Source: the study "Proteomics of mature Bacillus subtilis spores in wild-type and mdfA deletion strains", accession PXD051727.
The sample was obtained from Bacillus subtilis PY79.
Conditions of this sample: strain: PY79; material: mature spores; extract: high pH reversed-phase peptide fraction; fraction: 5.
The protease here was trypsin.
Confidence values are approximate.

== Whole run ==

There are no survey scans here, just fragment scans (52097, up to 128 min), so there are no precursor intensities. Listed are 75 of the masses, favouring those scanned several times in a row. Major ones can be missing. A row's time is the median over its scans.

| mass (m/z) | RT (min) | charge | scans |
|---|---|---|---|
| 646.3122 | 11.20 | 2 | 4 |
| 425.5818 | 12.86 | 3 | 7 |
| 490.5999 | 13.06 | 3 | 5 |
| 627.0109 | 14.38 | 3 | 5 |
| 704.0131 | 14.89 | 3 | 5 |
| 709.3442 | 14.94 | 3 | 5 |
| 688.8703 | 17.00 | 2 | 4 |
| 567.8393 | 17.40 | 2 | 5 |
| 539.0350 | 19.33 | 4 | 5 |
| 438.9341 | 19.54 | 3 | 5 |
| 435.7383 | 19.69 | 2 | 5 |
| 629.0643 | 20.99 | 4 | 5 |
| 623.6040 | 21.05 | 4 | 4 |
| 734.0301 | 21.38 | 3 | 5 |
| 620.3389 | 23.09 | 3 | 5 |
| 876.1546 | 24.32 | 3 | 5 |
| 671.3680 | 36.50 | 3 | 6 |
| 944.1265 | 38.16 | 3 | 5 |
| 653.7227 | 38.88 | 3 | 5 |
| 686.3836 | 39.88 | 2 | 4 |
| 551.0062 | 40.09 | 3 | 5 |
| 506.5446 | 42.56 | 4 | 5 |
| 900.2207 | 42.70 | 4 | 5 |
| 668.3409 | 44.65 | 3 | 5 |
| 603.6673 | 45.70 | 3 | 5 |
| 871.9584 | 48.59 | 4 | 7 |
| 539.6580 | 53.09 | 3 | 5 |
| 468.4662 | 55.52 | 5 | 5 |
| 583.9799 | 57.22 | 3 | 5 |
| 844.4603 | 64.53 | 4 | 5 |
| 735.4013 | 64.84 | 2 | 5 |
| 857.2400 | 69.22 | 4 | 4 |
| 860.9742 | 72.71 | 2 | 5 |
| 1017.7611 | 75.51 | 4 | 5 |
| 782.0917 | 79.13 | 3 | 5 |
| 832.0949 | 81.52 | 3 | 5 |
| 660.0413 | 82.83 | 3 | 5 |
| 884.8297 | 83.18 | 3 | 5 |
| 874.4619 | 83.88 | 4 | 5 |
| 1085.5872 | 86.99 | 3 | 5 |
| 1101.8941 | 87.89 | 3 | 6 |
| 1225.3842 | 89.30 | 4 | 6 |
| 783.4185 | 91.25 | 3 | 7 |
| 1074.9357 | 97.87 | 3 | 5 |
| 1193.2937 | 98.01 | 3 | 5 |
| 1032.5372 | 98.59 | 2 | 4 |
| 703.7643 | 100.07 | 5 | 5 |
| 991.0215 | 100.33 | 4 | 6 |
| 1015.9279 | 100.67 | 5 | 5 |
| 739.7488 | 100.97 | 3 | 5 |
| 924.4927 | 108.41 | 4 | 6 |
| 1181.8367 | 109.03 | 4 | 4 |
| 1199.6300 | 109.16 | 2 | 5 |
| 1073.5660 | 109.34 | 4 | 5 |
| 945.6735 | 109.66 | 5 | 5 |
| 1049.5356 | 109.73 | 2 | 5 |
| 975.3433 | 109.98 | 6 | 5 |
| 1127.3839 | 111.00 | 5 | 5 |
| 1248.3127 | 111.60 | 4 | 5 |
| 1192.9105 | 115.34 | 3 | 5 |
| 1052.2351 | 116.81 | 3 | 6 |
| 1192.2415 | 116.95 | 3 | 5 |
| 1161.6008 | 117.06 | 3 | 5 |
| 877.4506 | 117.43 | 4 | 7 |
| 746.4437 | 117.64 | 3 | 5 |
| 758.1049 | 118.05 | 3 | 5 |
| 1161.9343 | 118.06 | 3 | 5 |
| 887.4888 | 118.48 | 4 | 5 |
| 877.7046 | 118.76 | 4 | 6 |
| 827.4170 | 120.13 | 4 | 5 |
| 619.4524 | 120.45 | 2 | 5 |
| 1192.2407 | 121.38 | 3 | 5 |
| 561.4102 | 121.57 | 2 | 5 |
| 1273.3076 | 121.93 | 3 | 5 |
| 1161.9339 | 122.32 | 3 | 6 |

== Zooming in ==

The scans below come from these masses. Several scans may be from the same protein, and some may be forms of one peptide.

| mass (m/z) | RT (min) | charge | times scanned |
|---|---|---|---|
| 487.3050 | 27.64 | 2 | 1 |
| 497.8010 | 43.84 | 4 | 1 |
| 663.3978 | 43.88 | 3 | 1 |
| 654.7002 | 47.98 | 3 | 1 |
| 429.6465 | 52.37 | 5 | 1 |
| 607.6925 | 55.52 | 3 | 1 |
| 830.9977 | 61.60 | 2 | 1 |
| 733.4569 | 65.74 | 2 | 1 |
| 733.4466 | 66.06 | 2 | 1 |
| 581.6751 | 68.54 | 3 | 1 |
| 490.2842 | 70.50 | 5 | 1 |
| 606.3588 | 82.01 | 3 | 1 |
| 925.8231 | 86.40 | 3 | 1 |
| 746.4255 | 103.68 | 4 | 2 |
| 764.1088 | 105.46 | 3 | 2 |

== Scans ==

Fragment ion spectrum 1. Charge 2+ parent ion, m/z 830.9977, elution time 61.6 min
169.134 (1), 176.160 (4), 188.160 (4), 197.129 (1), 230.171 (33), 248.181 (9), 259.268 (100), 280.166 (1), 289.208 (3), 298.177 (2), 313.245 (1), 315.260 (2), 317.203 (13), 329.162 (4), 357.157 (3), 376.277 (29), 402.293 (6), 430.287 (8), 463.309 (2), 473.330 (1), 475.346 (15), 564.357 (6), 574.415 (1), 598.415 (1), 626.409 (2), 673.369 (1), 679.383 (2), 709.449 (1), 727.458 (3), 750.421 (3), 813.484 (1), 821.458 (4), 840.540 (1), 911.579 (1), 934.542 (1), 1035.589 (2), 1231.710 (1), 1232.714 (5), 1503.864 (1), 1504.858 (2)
Interpreted peaks: y1+ = 376.277, y2+ = 463.309, y3+ = 564.357, y4+ = 679.383, y5+ = 750.421, y6+ = 821.458, y7+ = 934.542, y8+ = 1035.589, y10+ = 1231.710, b1+ = 317.203, b2+ = 430.287, b4+ = 626.409, b5+ = 727.458, b6+ = 840.540, b7+ = 911.579, b5-H2O+ = 709.449, a1+ = 289.208, a2+ = 402.293, a4+ = 598.415, PVT-H2O internal = 280.166, PVT internal = 298.177, intact tag = 230.171
Assignment: [+229.1629]-SLPVTLAADTSK[+229.1629], 99%
Protein: Putative cysteine desulfurase NifS (nifS, P38033)

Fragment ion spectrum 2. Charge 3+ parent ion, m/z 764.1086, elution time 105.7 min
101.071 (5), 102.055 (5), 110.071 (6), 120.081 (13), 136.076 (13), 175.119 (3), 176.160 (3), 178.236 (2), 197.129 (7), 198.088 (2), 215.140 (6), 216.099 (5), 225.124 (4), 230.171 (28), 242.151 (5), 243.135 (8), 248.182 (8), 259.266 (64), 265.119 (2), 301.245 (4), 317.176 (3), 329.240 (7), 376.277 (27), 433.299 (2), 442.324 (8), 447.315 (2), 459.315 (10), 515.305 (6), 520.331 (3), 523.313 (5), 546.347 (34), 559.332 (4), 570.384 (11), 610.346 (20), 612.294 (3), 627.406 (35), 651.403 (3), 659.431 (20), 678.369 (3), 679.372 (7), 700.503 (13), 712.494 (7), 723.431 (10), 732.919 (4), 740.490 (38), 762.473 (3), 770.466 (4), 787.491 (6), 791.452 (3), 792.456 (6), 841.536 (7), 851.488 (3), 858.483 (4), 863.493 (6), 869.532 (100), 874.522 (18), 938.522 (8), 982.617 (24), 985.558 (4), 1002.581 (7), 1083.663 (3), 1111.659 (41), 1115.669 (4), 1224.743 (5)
Interpreted peaks: y1+ = 376.277, y2+ = 523.313, y3+ = 610.346, y4+ = 723.431, y5+ = 851.488, y6+ = 938.522, b1+ = 329.240, b2+ = 442.324, b3+ = 570.384, b4+ = 627.406, b5+ = 740.490, b6+ = 869.532, b7+ = 982.617, b8+ = 1111.659, b9+ = 1224.743, y2-CH4SO+ = 459.315, y3-CH4SO+ = 546.347, y4-CH4SO+ = 659.431, y5-CH4SO+ = 787.491, y6-CH4SO+ = 874.522, y7-CH4SO+ = 1002.581, y8-CH4SO+ = 1115.669, a1+ = 301.245, a5+ = 712.494, a6+ = 841.536, a8+ = 1083.663, QS-H2O internal = 198.088, LE-CO internal = 215.140, QS internal = 216.099, LE-H2O internal = 225.124, LQ internal = 242.151, LE internal = 243.135, immonium Q = 101.071, immonium E = 102.055, intact tag = 230.171
Assignment: [+229.1629]-VLQGLEIELQSQLSM[+15.9949]K[+229.1629], 99%
Protein: Keratin, type I cytoskeletal 16 (KRT16, P08779, Homo sapiens) (or a close relative), a common contaminant

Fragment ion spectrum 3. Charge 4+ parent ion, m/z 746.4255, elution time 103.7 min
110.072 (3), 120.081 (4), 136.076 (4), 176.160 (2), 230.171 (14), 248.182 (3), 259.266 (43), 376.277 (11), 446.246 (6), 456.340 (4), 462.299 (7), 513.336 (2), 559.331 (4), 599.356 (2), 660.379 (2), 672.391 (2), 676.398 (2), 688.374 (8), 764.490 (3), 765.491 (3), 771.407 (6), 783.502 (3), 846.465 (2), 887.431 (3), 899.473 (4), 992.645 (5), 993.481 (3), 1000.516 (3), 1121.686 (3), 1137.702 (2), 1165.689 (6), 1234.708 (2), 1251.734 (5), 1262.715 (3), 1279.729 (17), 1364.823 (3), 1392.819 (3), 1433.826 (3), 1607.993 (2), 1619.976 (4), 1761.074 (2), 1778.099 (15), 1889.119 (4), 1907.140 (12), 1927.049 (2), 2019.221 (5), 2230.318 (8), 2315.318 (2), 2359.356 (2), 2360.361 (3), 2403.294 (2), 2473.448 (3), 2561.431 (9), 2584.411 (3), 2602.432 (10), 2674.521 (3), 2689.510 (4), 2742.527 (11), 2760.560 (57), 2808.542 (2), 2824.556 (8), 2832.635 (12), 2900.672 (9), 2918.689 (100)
Interpreted peaks: y1+ = 376.277, y6+ = 992.645, y7+ = 1121.686, y9+ = 1607.993, y11+ = 1778.099, y12+ = 1907.140, b2+ = 446.246, b3+ = 559.331, b4+ = 688.374, y11-NH3+ = 1761.074, y12-H2O+ = 1889.119, y16-CH4SO+ = 2360.361, y17-CH4SO+ = 2473.448, b5-CH4SO+ = 771.407, b6-CH4SO+ = 899.473, b13-CH4SO+ = 1927.049, a4+ = 660.379, immonium Y = 136.076, intact tag = 230.171
Assignment: [+229.1629]-TDLEM[+15.9949]QIEGLK[+229.1629]EELAYLRK[+229.1629], 90%
Protein: Keratin, type I cytoskeletal 16 (KRT16, P08779, Homo sapiens) (or a close relative), a common contaminant

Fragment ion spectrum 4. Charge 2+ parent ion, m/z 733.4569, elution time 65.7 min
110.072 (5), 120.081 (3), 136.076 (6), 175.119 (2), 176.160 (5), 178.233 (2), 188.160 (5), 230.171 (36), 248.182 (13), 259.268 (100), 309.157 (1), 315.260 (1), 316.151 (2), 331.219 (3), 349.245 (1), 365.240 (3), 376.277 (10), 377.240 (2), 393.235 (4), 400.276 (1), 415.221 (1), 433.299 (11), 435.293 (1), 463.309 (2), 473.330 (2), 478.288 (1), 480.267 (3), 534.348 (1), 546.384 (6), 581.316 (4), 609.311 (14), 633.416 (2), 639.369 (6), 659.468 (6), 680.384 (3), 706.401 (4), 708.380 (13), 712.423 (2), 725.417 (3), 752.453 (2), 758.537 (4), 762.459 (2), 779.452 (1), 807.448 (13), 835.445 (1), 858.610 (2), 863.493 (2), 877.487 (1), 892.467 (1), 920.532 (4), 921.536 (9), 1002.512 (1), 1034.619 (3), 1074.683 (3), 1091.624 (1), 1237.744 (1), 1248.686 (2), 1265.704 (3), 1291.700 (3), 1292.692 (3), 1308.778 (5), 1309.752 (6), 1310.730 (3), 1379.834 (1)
Interpreted peaks: y1+ = 376.277, y2+ = 433.299, y3+ = 546.384, y4+ = 659.468, y5+ = 758.537, b1+ = 393.235, b2+ = 480.267, b3+ = 609.311, b4+ = 708.380, b5+ = 807.448, b6+ = 920.532, a1+ = 365.240, a3+ = 581.316, a4+ = 680.384, a5+ = 779.452, SEV internal = 316.151, SEVV internal = 415.221, immonium Y = 136.076, intact tag = 230.171
Assignment: [+229.1629]-YSEVVLIGK[+229.1629], 99%
Protein: PtsGHI operon antiterminator (glcT, O31691)

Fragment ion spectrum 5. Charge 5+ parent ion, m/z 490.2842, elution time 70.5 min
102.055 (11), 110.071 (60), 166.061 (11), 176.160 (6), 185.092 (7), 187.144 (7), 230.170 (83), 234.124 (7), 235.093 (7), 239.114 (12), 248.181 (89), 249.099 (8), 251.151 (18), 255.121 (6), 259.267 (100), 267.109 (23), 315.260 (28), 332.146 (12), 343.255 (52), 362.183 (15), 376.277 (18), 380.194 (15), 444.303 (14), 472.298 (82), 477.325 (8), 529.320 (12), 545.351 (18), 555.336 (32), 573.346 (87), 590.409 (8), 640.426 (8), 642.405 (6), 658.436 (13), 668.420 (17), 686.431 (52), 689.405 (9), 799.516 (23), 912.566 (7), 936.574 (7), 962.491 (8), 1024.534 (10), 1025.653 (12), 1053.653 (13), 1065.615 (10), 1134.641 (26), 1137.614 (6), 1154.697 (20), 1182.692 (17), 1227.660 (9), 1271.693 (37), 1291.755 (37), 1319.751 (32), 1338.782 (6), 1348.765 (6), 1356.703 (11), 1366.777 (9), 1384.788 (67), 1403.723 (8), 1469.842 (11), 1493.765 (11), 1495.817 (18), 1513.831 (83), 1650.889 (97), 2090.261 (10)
Interpreted peaks: no ion series assigned
Assignment: not identified

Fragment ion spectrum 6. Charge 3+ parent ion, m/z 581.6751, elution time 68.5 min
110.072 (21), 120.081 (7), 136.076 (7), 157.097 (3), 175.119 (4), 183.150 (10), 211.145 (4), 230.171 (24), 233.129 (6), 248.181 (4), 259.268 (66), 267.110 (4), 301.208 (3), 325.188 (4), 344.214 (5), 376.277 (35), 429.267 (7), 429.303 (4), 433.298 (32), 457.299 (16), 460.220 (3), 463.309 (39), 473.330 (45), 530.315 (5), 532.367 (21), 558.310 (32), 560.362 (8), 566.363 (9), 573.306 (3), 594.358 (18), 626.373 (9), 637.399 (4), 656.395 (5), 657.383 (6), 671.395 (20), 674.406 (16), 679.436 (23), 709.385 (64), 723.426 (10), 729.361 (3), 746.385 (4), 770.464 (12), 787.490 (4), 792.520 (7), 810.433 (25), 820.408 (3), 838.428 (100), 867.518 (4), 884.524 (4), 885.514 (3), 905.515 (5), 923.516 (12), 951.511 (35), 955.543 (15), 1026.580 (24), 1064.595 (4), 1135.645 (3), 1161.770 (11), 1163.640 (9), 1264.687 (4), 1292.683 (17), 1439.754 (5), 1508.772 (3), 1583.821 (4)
Interpreted peaks: y1+ = 376.277, y2+ = 433.298, y3+ = 532.367, y4+ = 679.436, y5+ = 792.520, b1+ = 344.214, b2+ = 457.299, b3+ = 594.358, b4+ = 709.385, b5+ = 838.428, b6+ = 951.511, b7+ = 1064.595, a2+ = 429.303, a3+ = 566.363, a5+ = 810.433, a6+ = 923.516, VG internal = 157.097, immonium H = 110.072, immonium F = 120.081, intact tag = 230.171
Assignment: [+229.1629]-NIHDELLFVGK[+229.1629], 99%
Protein: Uncharacterized protein YurQ (yurQ, O32158)

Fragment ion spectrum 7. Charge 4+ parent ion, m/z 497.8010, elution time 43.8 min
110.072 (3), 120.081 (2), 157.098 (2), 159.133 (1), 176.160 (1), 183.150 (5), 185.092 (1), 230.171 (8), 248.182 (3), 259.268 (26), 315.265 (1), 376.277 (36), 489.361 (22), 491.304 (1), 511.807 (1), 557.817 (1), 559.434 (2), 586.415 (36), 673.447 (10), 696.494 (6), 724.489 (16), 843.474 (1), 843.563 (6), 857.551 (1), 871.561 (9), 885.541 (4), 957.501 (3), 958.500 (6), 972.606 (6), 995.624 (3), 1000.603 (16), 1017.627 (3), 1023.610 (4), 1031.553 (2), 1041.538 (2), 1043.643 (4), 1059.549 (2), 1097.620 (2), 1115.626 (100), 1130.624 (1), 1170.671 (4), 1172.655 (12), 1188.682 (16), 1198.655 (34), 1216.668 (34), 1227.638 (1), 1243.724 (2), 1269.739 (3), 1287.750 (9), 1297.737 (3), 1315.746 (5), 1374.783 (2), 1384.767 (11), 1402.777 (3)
Interpreted peaks: y1+ = 376.277, y2+ = 489.361, y3+ = 586.415, y4+ = 673.447, b2+ = 724.489, b3+ = 871.561, b4+ = 1000.603, b5+ = 1115.626, b6+ = 1216.668, b7+ = 1315.746, b8+ = 1402.777, b5-H2O+ = 1097.620, b7-H2O+ = 1297.737, b8-H2O+ = 1384.767, a1+ = 559.434, a2+ = 696.494, a3+ = 843.563, a4+ = 972.606, a6+ = 1188.682, a7+ = 1287.750, a8+ = 1374.783, SP-CO internal = 157.098, SP internal = 185.092, immonium H = 110.072, immonium F = 120.081, intact tag = 230.171
Assignment: [+229.1629]-K[+229.1629]HFEDTVSPIK[+229.1629], 99%
Protein: Uncharacterized protein YurQ (yurQ, O32158)

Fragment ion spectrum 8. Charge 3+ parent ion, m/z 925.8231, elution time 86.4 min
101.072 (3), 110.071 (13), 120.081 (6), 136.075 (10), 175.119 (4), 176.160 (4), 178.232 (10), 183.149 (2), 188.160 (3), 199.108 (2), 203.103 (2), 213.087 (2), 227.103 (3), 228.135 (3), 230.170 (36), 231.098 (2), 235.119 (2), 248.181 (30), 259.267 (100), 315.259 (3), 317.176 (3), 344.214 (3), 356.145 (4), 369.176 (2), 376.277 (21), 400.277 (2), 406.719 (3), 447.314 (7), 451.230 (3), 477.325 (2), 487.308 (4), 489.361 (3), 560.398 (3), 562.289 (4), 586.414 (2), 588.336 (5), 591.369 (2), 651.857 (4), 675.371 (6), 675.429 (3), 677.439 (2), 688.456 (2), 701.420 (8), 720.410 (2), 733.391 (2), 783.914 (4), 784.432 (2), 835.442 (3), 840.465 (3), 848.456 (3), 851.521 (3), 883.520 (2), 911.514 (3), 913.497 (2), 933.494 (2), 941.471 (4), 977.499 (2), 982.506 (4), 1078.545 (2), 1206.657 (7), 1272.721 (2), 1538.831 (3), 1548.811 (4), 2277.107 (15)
Interpreted peaks: y1+ = 376.277, y2+ = 447.314, y3+ = 560.398, y4+ = 688.456, y5+ = 851.521, y8+ = 1206.657, b1+ = 344.214, b3+ = 588.336, b4+ = 701.420, b5+ = 848.456, b6+ = 977.499, b7+ = 1078.545, y10-NH3++ = 733.391, b6-CH4SO+ = 913.497, PEE internal = 356.145, immonium Q = 101.072, immonium F = 120.081, immonium Y = 136.075, intact tag = 230.170
Assignment: [+229.1629]-NPFLM[+15.9949]ETQSLYPEEYQIAK[+229.1629], 90%
Protein: PtsGHI operon antiterminator (glcT, O31691)

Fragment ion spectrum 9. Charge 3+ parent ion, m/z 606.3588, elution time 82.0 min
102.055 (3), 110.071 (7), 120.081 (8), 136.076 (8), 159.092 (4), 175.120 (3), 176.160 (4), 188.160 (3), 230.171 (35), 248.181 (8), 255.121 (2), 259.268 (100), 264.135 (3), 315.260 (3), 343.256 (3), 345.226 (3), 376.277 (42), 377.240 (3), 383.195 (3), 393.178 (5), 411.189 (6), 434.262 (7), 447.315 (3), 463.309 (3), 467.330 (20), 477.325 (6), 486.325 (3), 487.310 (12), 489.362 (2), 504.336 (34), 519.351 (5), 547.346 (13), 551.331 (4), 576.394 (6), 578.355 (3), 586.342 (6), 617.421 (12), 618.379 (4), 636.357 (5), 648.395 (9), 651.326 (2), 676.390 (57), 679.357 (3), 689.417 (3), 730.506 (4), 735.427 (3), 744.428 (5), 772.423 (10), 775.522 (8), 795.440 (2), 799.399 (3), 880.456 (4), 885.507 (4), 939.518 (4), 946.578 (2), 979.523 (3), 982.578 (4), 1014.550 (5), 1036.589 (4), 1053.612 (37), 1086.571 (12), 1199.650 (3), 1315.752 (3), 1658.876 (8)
Interpreted peaks: y1+ = 376.277, y2+ = 504.336, y3+ = 617.421, y4+ = 730.506, y6+ = 946.578, b1+ = 377.240, b2+ = 434.262, b3+ = 547.346, b4+ = 676.390, b8+ = 1086.571, b9+ = 1199.650, y2-H2O+ = 486.325, y2-NH3+ = 487.310, b7-H2O+ = 939.518, a3+ = 519.351, a4+ = 648.395, EPPS internal = 411.189, immonium E = 102.055, immonium F = 120.081, intact tag = 230.171
Assignment: [+229.1629]-FGLEPPSELIQK[+229.1629] as its M+1 isotope, 99%
Protein: HTH-type transcriptional regulator TreR (treR, P39796)

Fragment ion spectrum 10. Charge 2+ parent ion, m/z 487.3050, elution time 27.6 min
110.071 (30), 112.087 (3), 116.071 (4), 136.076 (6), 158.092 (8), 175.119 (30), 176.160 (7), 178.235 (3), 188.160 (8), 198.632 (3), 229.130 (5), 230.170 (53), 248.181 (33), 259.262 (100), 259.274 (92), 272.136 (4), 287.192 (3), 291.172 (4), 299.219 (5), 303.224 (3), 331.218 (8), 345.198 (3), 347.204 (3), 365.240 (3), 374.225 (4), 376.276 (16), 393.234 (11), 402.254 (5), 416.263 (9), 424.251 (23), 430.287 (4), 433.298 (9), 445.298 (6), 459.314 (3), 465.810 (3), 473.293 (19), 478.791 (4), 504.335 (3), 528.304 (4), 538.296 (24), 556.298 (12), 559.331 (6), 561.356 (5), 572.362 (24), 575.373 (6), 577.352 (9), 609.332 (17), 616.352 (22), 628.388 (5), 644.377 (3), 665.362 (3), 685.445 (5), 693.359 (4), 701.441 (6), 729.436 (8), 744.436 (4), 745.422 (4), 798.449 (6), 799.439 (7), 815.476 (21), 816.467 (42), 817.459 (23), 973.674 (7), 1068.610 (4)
Interpreted peaks: y1+ = 175.119, b1+ = 287.192, b2+ = 374.225, b3+ = 473.293, b4+ = 572.362, b5+ = 685.445, y1-NH3+ = 158.092, y2-NH3+ = 272.136, a3+ = 445.298, parent-NH3++ = 478.791, immonium R-NH3 = 112.087, intact tag = 230.170
Assignment: [+229.1629]-GSVVLNR, 90%
Protein: HTH-type transcriptional regulator TreR (treR, P39796)
Probably mixed in: [+229.1629]-TVEGIAR/2 at m/z 487.80, with y4+ = 416.263, b2+ = 430.287, b3+ = 559.331, b4+ = 616.352, y6+ = 644.377, b5+ = 729.436

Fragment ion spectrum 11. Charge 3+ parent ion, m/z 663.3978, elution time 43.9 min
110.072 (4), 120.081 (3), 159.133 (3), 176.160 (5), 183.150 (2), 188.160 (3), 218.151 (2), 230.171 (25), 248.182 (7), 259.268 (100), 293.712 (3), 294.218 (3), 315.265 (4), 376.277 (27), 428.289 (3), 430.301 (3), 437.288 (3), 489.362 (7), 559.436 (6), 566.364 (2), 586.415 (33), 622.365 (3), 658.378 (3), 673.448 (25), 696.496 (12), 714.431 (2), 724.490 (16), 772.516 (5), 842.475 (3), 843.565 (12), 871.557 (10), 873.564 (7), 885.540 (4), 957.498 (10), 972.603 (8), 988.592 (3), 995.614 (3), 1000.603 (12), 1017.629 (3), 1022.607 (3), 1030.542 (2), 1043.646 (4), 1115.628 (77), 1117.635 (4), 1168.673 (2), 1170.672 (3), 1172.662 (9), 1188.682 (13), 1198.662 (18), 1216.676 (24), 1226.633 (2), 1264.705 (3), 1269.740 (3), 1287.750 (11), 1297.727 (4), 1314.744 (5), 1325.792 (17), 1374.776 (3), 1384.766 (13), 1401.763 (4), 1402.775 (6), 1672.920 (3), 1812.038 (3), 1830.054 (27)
Same neutral mass as scan 7, in a different charge state and at about the same time. Recurring here: scan 7's b4+, b5+, b6+, b8+, y1+, y2+, y3+ and y4+.
Interpreted peaks: y1+ = 376.277, y2+ = 489.362, y3+ = 586.415, y3++ = 293.712, y4+ = 673.448, y5+ = 772.516, y6+ = 873.564, y6++ = 437.288, y7+ = 988.592, y8+ = 1117.635, y9+ = 1264.705, y10+ = 1401.763, b1++ = 294.218, b2+ = 724.490, b3+ = 871.557, b4+ = 1000.603, b5+ = 1115.628, b6+ = 1216.676, b7++ = 658.378, b8+ = 1402.775, b6-H2O+ = 1198.662, b7-H2O+ = 1297.727, b8-H2O+ = 1384.766, a1+ = 559.436, a2+ = 696.496, a3+ = 843.565, a4+ = 972.603, a6+ = 1188.682, a8+ = 1374.776, immonium H = 110.072, immonium F = 120.081, intact tag = 230.171
Assignment: [+229.1629]-K[+229.1629]HFEDTVSPIK[+229.1629], 99%
Protein: Uncharacterized protein YurQ (yurQ, O32158)

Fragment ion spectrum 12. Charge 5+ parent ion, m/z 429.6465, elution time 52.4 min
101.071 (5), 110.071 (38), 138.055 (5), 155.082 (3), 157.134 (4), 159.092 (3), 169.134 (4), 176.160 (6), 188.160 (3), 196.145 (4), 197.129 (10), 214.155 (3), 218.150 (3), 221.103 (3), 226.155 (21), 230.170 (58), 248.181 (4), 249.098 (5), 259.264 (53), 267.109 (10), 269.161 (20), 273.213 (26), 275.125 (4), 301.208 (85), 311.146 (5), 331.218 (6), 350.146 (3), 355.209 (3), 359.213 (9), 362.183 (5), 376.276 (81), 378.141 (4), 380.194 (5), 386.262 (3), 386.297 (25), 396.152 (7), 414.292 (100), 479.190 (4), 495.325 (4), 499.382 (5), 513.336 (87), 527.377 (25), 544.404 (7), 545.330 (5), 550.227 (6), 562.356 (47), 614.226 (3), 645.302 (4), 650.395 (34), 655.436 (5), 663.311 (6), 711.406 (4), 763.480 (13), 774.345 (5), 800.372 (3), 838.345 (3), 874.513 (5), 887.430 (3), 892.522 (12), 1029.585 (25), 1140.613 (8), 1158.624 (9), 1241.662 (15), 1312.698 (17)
Interpreted peaks: y1+ = 376.276, y2+ = 513.336, y3+ = 650.395, y4+ = 763.480, y5+ = 892.522, y6+ = 1029.585, y7+ = 1158.624, b1+ = 301.208, b2+ = 414.292, b3+ = 527.377, b4+ = 655.436, y2-H2O+ = 495.325, y5-H2O+ = 874.513, y7-H2O+ = 1140.613, y8-CH4SO+ = 1241.662, y9-CH4SO+ = 1312.698, a1+ = 273.213, a2+ = 386.297, a3+ = 499.382, EH-H2O internal = 249.098, EH internal = 267.109, HH internal = 275.125, HEI-H2O internal = 362.183, EHE-H2O internal = 378.141, HEI internal = 380.194, EHE internal = 396.152, immonium Q = 101.071, immonium H = 110.071, intact tag = 230.170
Assignment: [+229.1629]-ALLQLAM[+15.9949]EHEIHHK[+229.1629], 99%
Protein: Uncharacterized protein YjoA (yjoA, O34334)

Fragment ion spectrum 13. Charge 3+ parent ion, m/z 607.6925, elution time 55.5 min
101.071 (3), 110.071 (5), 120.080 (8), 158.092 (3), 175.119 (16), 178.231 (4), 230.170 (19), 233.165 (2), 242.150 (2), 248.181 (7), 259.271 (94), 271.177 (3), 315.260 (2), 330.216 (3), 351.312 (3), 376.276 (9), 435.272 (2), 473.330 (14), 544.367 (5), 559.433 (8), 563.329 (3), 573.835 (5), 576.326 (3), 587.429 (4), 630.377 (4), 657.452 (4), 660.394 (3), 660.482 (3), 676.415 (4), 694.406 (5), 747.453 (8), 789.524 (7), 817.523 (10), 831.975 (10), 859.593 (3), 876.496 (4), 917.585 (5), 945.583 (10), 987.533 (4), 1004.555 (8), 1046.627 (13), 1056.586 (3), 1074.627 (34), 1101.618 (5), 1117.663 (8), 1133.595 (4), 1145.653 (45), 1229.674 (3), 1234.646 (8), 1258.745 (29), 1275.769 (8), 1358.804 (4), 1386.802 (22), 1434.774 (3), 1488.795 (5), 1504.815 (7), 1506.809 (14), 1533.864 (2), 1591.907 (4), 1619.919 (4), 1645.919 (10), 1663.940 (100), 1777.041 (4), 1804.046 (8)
Interpreted peaks: y1+ = 175.119, y3+ = 435.272, y4+ = 563.329, y5+ = 676.415, y6+ = 747.453, y7+ = 876.496, y8+ = 1004.555, y9+ = 1133.595, y10+ = 1234.646, b1+ = 587.429, b3+ = 817.523, b4+ = 945.583, b5+ = 1074.627, b6+ = 1145.653, b7+ = 1258.745, b8+ = 1386.802, b9+ = 1533.864, y1-NH3+ = 158.092, y2-NH3+ = 271.177, y8-NH3+ = 987.533, a1+ = 559.433, a2+ = 660.482, a3+ = 789.524, a4+ = 917.585, a5+ = 1046.627, a6+ = 1117.663, a8+ = 1358.804, immonium Q = 101.071, immonium F = 120.080, intact tag = 230.170
Assignment: [+229.1629]-K[+229.1629]TEQEALQFIR, 99%
Protein: Putative cysteine desulfurase NifS (nifS, P38033)

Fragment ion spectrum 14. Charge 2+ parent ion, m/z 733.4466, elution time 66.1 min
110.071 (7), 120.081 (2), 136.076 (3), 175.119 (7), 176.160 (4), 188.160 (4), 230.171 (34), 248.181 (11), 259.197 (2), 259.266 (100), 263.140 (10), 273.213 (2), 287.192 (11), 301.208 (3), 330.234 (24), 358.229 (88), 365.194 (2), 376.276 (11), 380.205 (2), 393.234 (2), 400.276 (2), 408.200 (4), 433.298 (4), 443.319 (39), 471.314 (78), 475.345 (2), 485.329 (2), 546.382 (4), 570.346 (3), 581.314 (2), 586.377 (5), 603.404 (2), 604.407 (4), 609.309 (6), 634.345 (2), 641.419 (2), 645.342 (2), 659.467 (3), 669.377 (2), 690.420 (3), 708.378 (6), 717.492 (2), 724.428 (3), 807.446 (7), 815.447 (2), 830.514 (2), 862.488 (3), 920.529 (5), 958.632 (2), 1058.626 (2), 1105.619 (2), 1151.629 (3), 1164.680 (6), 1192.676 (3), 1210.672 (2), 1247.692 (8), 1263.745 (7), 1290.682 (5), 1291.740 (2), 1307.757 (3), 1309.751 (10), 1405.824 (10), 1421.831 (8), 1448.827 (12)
Same precursor as scan 4 and at about the same time. Shared peaks include scan 4's b3+, b4+, b5+, b6+, y1+, y2+, y3+ and y4+.
Interpreted peaks: y1+ = 376.276, y2+ = 433.298, y3+ = 546.382, y4+ = 659.467, y4++ = 330.234, b1+ = 393.234, b3+ = 609.309, b4+ = 708.378, b5+ = 807.446, b6+ = 920.529, a3+ = 581.314, immonium Y = 136.076, intact tag = 230.171
Assignment: [+229.1629]-YSEVVLIGK[+229.1629], 75%
Protein: PtsGHI operon antiterminator (glcT, O31691), if the peptide is right

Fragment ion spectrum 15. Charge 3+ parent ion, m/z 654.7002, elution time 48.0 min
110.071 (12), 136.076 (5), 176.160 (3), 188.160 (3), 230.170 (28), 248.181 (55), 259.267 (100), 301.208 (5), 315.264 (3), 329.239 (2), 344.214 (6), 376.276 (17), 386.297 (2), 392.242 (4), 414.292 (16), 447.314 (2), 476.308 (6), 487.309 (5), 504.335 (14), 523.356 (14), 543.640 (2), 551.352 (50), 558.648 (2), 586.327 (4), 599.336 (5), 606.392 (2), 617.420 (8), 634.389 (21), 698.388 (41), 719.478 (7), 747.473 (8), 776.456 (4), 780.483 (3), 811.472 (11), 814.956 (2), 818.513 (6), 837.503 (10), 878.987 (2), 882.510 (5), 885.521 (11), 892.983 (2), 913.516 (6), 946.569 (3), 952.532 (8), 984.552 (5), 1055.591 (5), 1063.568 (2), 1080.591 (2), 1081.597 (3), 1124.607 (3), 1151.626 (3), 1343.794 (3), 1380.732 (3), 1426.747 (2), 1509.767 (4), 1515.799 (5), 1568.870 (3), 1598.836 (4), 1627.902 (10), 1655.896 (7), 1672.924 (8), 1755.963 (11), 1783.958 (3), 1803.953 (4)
Interpreted peaks: y1+ = 376.276, y2+ = 504.335, y3+ = 617.420, y4+ = 780.483, y5+ = 837.503, y6+ = 952.532, y7+ = 1080.591, y8+ = 1151.626, b1+ = 301.208, b2+ = 414.292, b3+ = 551.352, b4+ = 698.388, b5+ = 811.472, b6+ = 882.510, y2-NH3+ = 487.309, y7-NH3+ = 1063.568, b4-CH4SO+ = 634.389, b5-CH4SO+ = 747.473, b6-CH4SO+ = 818.513, b7-CH4SO+ = 946.569, a2+ = 386.297, a3+ = 523.356, immonium H = 110.071, immonium Y = 136.076, intact tag = 230.170
Assignment: [+229.1629]-ALHM[+15.9949]LAQN[+0.9840]GYIQK[+229.1629], 98%
Protein: HTH-type transcriptional regulator TreR (treR, P39796)

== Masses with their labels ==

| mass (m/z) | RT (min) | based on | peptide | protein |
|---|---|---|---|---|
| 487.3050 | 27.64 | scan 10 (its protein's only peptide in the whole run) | [+229.1629]-GSVVLNR | treR (rests on one peptide) |
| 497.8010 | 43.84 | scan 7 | [+229.1629]-K[+229.1629]HFEDTVSPIK[+229.1629] | yurQ |
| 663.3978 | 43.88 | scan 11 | [+229.1629]-K[+229.1629]HFEDTVSPIK[+229.1629] | yurQ |
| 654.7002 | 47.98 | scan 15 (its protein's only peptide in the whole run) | [+229.1629]-ALHM[+15.9949]LAQN[+0.9840]GYIQK[+229.1629] | treR (rests on one peptide) |
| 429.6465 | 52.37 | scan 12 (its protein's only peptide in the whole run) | [+229.1629]-ALLQLAM[+15.9949]EHEIHHK[+229.1629] | yjoA (rests on one peptide) |
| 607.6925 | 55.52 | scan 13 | [+229.1629]-K[+229.1629]TEQEALQFIR | nifS |
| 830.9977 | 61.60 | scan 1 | [+229.1629]-SLPVTLAADTSK[+229.1629] | nifS |
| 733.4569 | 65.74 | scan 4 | [+229.1629]-YSEVVLIGK[+229.1629] | glcT |
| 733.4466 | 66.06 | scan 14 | [+229.1629]-YSEVVLIGK[+229.1629] (uncertain) | glcT, if the peptide is right |
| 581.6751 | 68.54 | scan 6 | [+229.1629]-NIHDELLFVGK[+229.1629] | yurQ |
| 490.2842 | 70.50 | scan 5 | not assigned | - |
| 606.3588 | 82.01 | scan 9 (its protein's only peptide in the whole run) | [+229.1629]-FGLEPPSELIQK[+229.1629] as its M+1 isotope | treR (rests on one peptide) |
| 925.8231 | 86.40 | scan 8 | [+229.1629]-NPFLM[+15.9949]ETQSLYPEEYQIAK[+229.1629] | glcT |
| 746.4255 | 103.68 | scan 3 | [+229.1629]-TDLEM[+15.9949]QIEGLK[+229.1629]EELAYLRK[+229.1629] | KRT16 of Homo sapiens (or a close relative), a contaminant |
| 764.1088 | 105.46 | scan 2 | [+229.1629]-VLQGLEIELQSQLSM[+15.9949]K[+229.1629] | KRT16 of Homo sapiens (or a close relative), a contaminant |

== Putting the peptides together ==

- Scans 1 and 13: 2 peptides of Putative cysteine desulfurase NifS (nifS, P38033). These scans cover residues 277-288 and 341-351 of its 395 residues.
- Scans 2 and 3: 2 peptides of Keratin, type I cytoskeletal 16 (KRT16, P08779, Homo sapiens), a common contaminant. These scans cover residues 235-253 and 339-354 of its 473 residues.
- Scans 4 and 8: 2 peptides of PtsGHI operon antiterminator (glcT, O31691). These scans cover residues 23-31 and 120-138 of its 281 residues. Scan 14 may belong here too.
- Scans 6, 7 and 11: 2 peptides of Uncharacterized protein YurQ (yurQ, O32158). These scans cover residues 51-61 and 71-81 of its 124 residues.
- Scans 9, 10 and 15: 3 peptides of HTH-type transcriptional regulator TreR (treR, P39796). These scans cover residues 48-60, 65-71 and 102-113 of its 238 residues.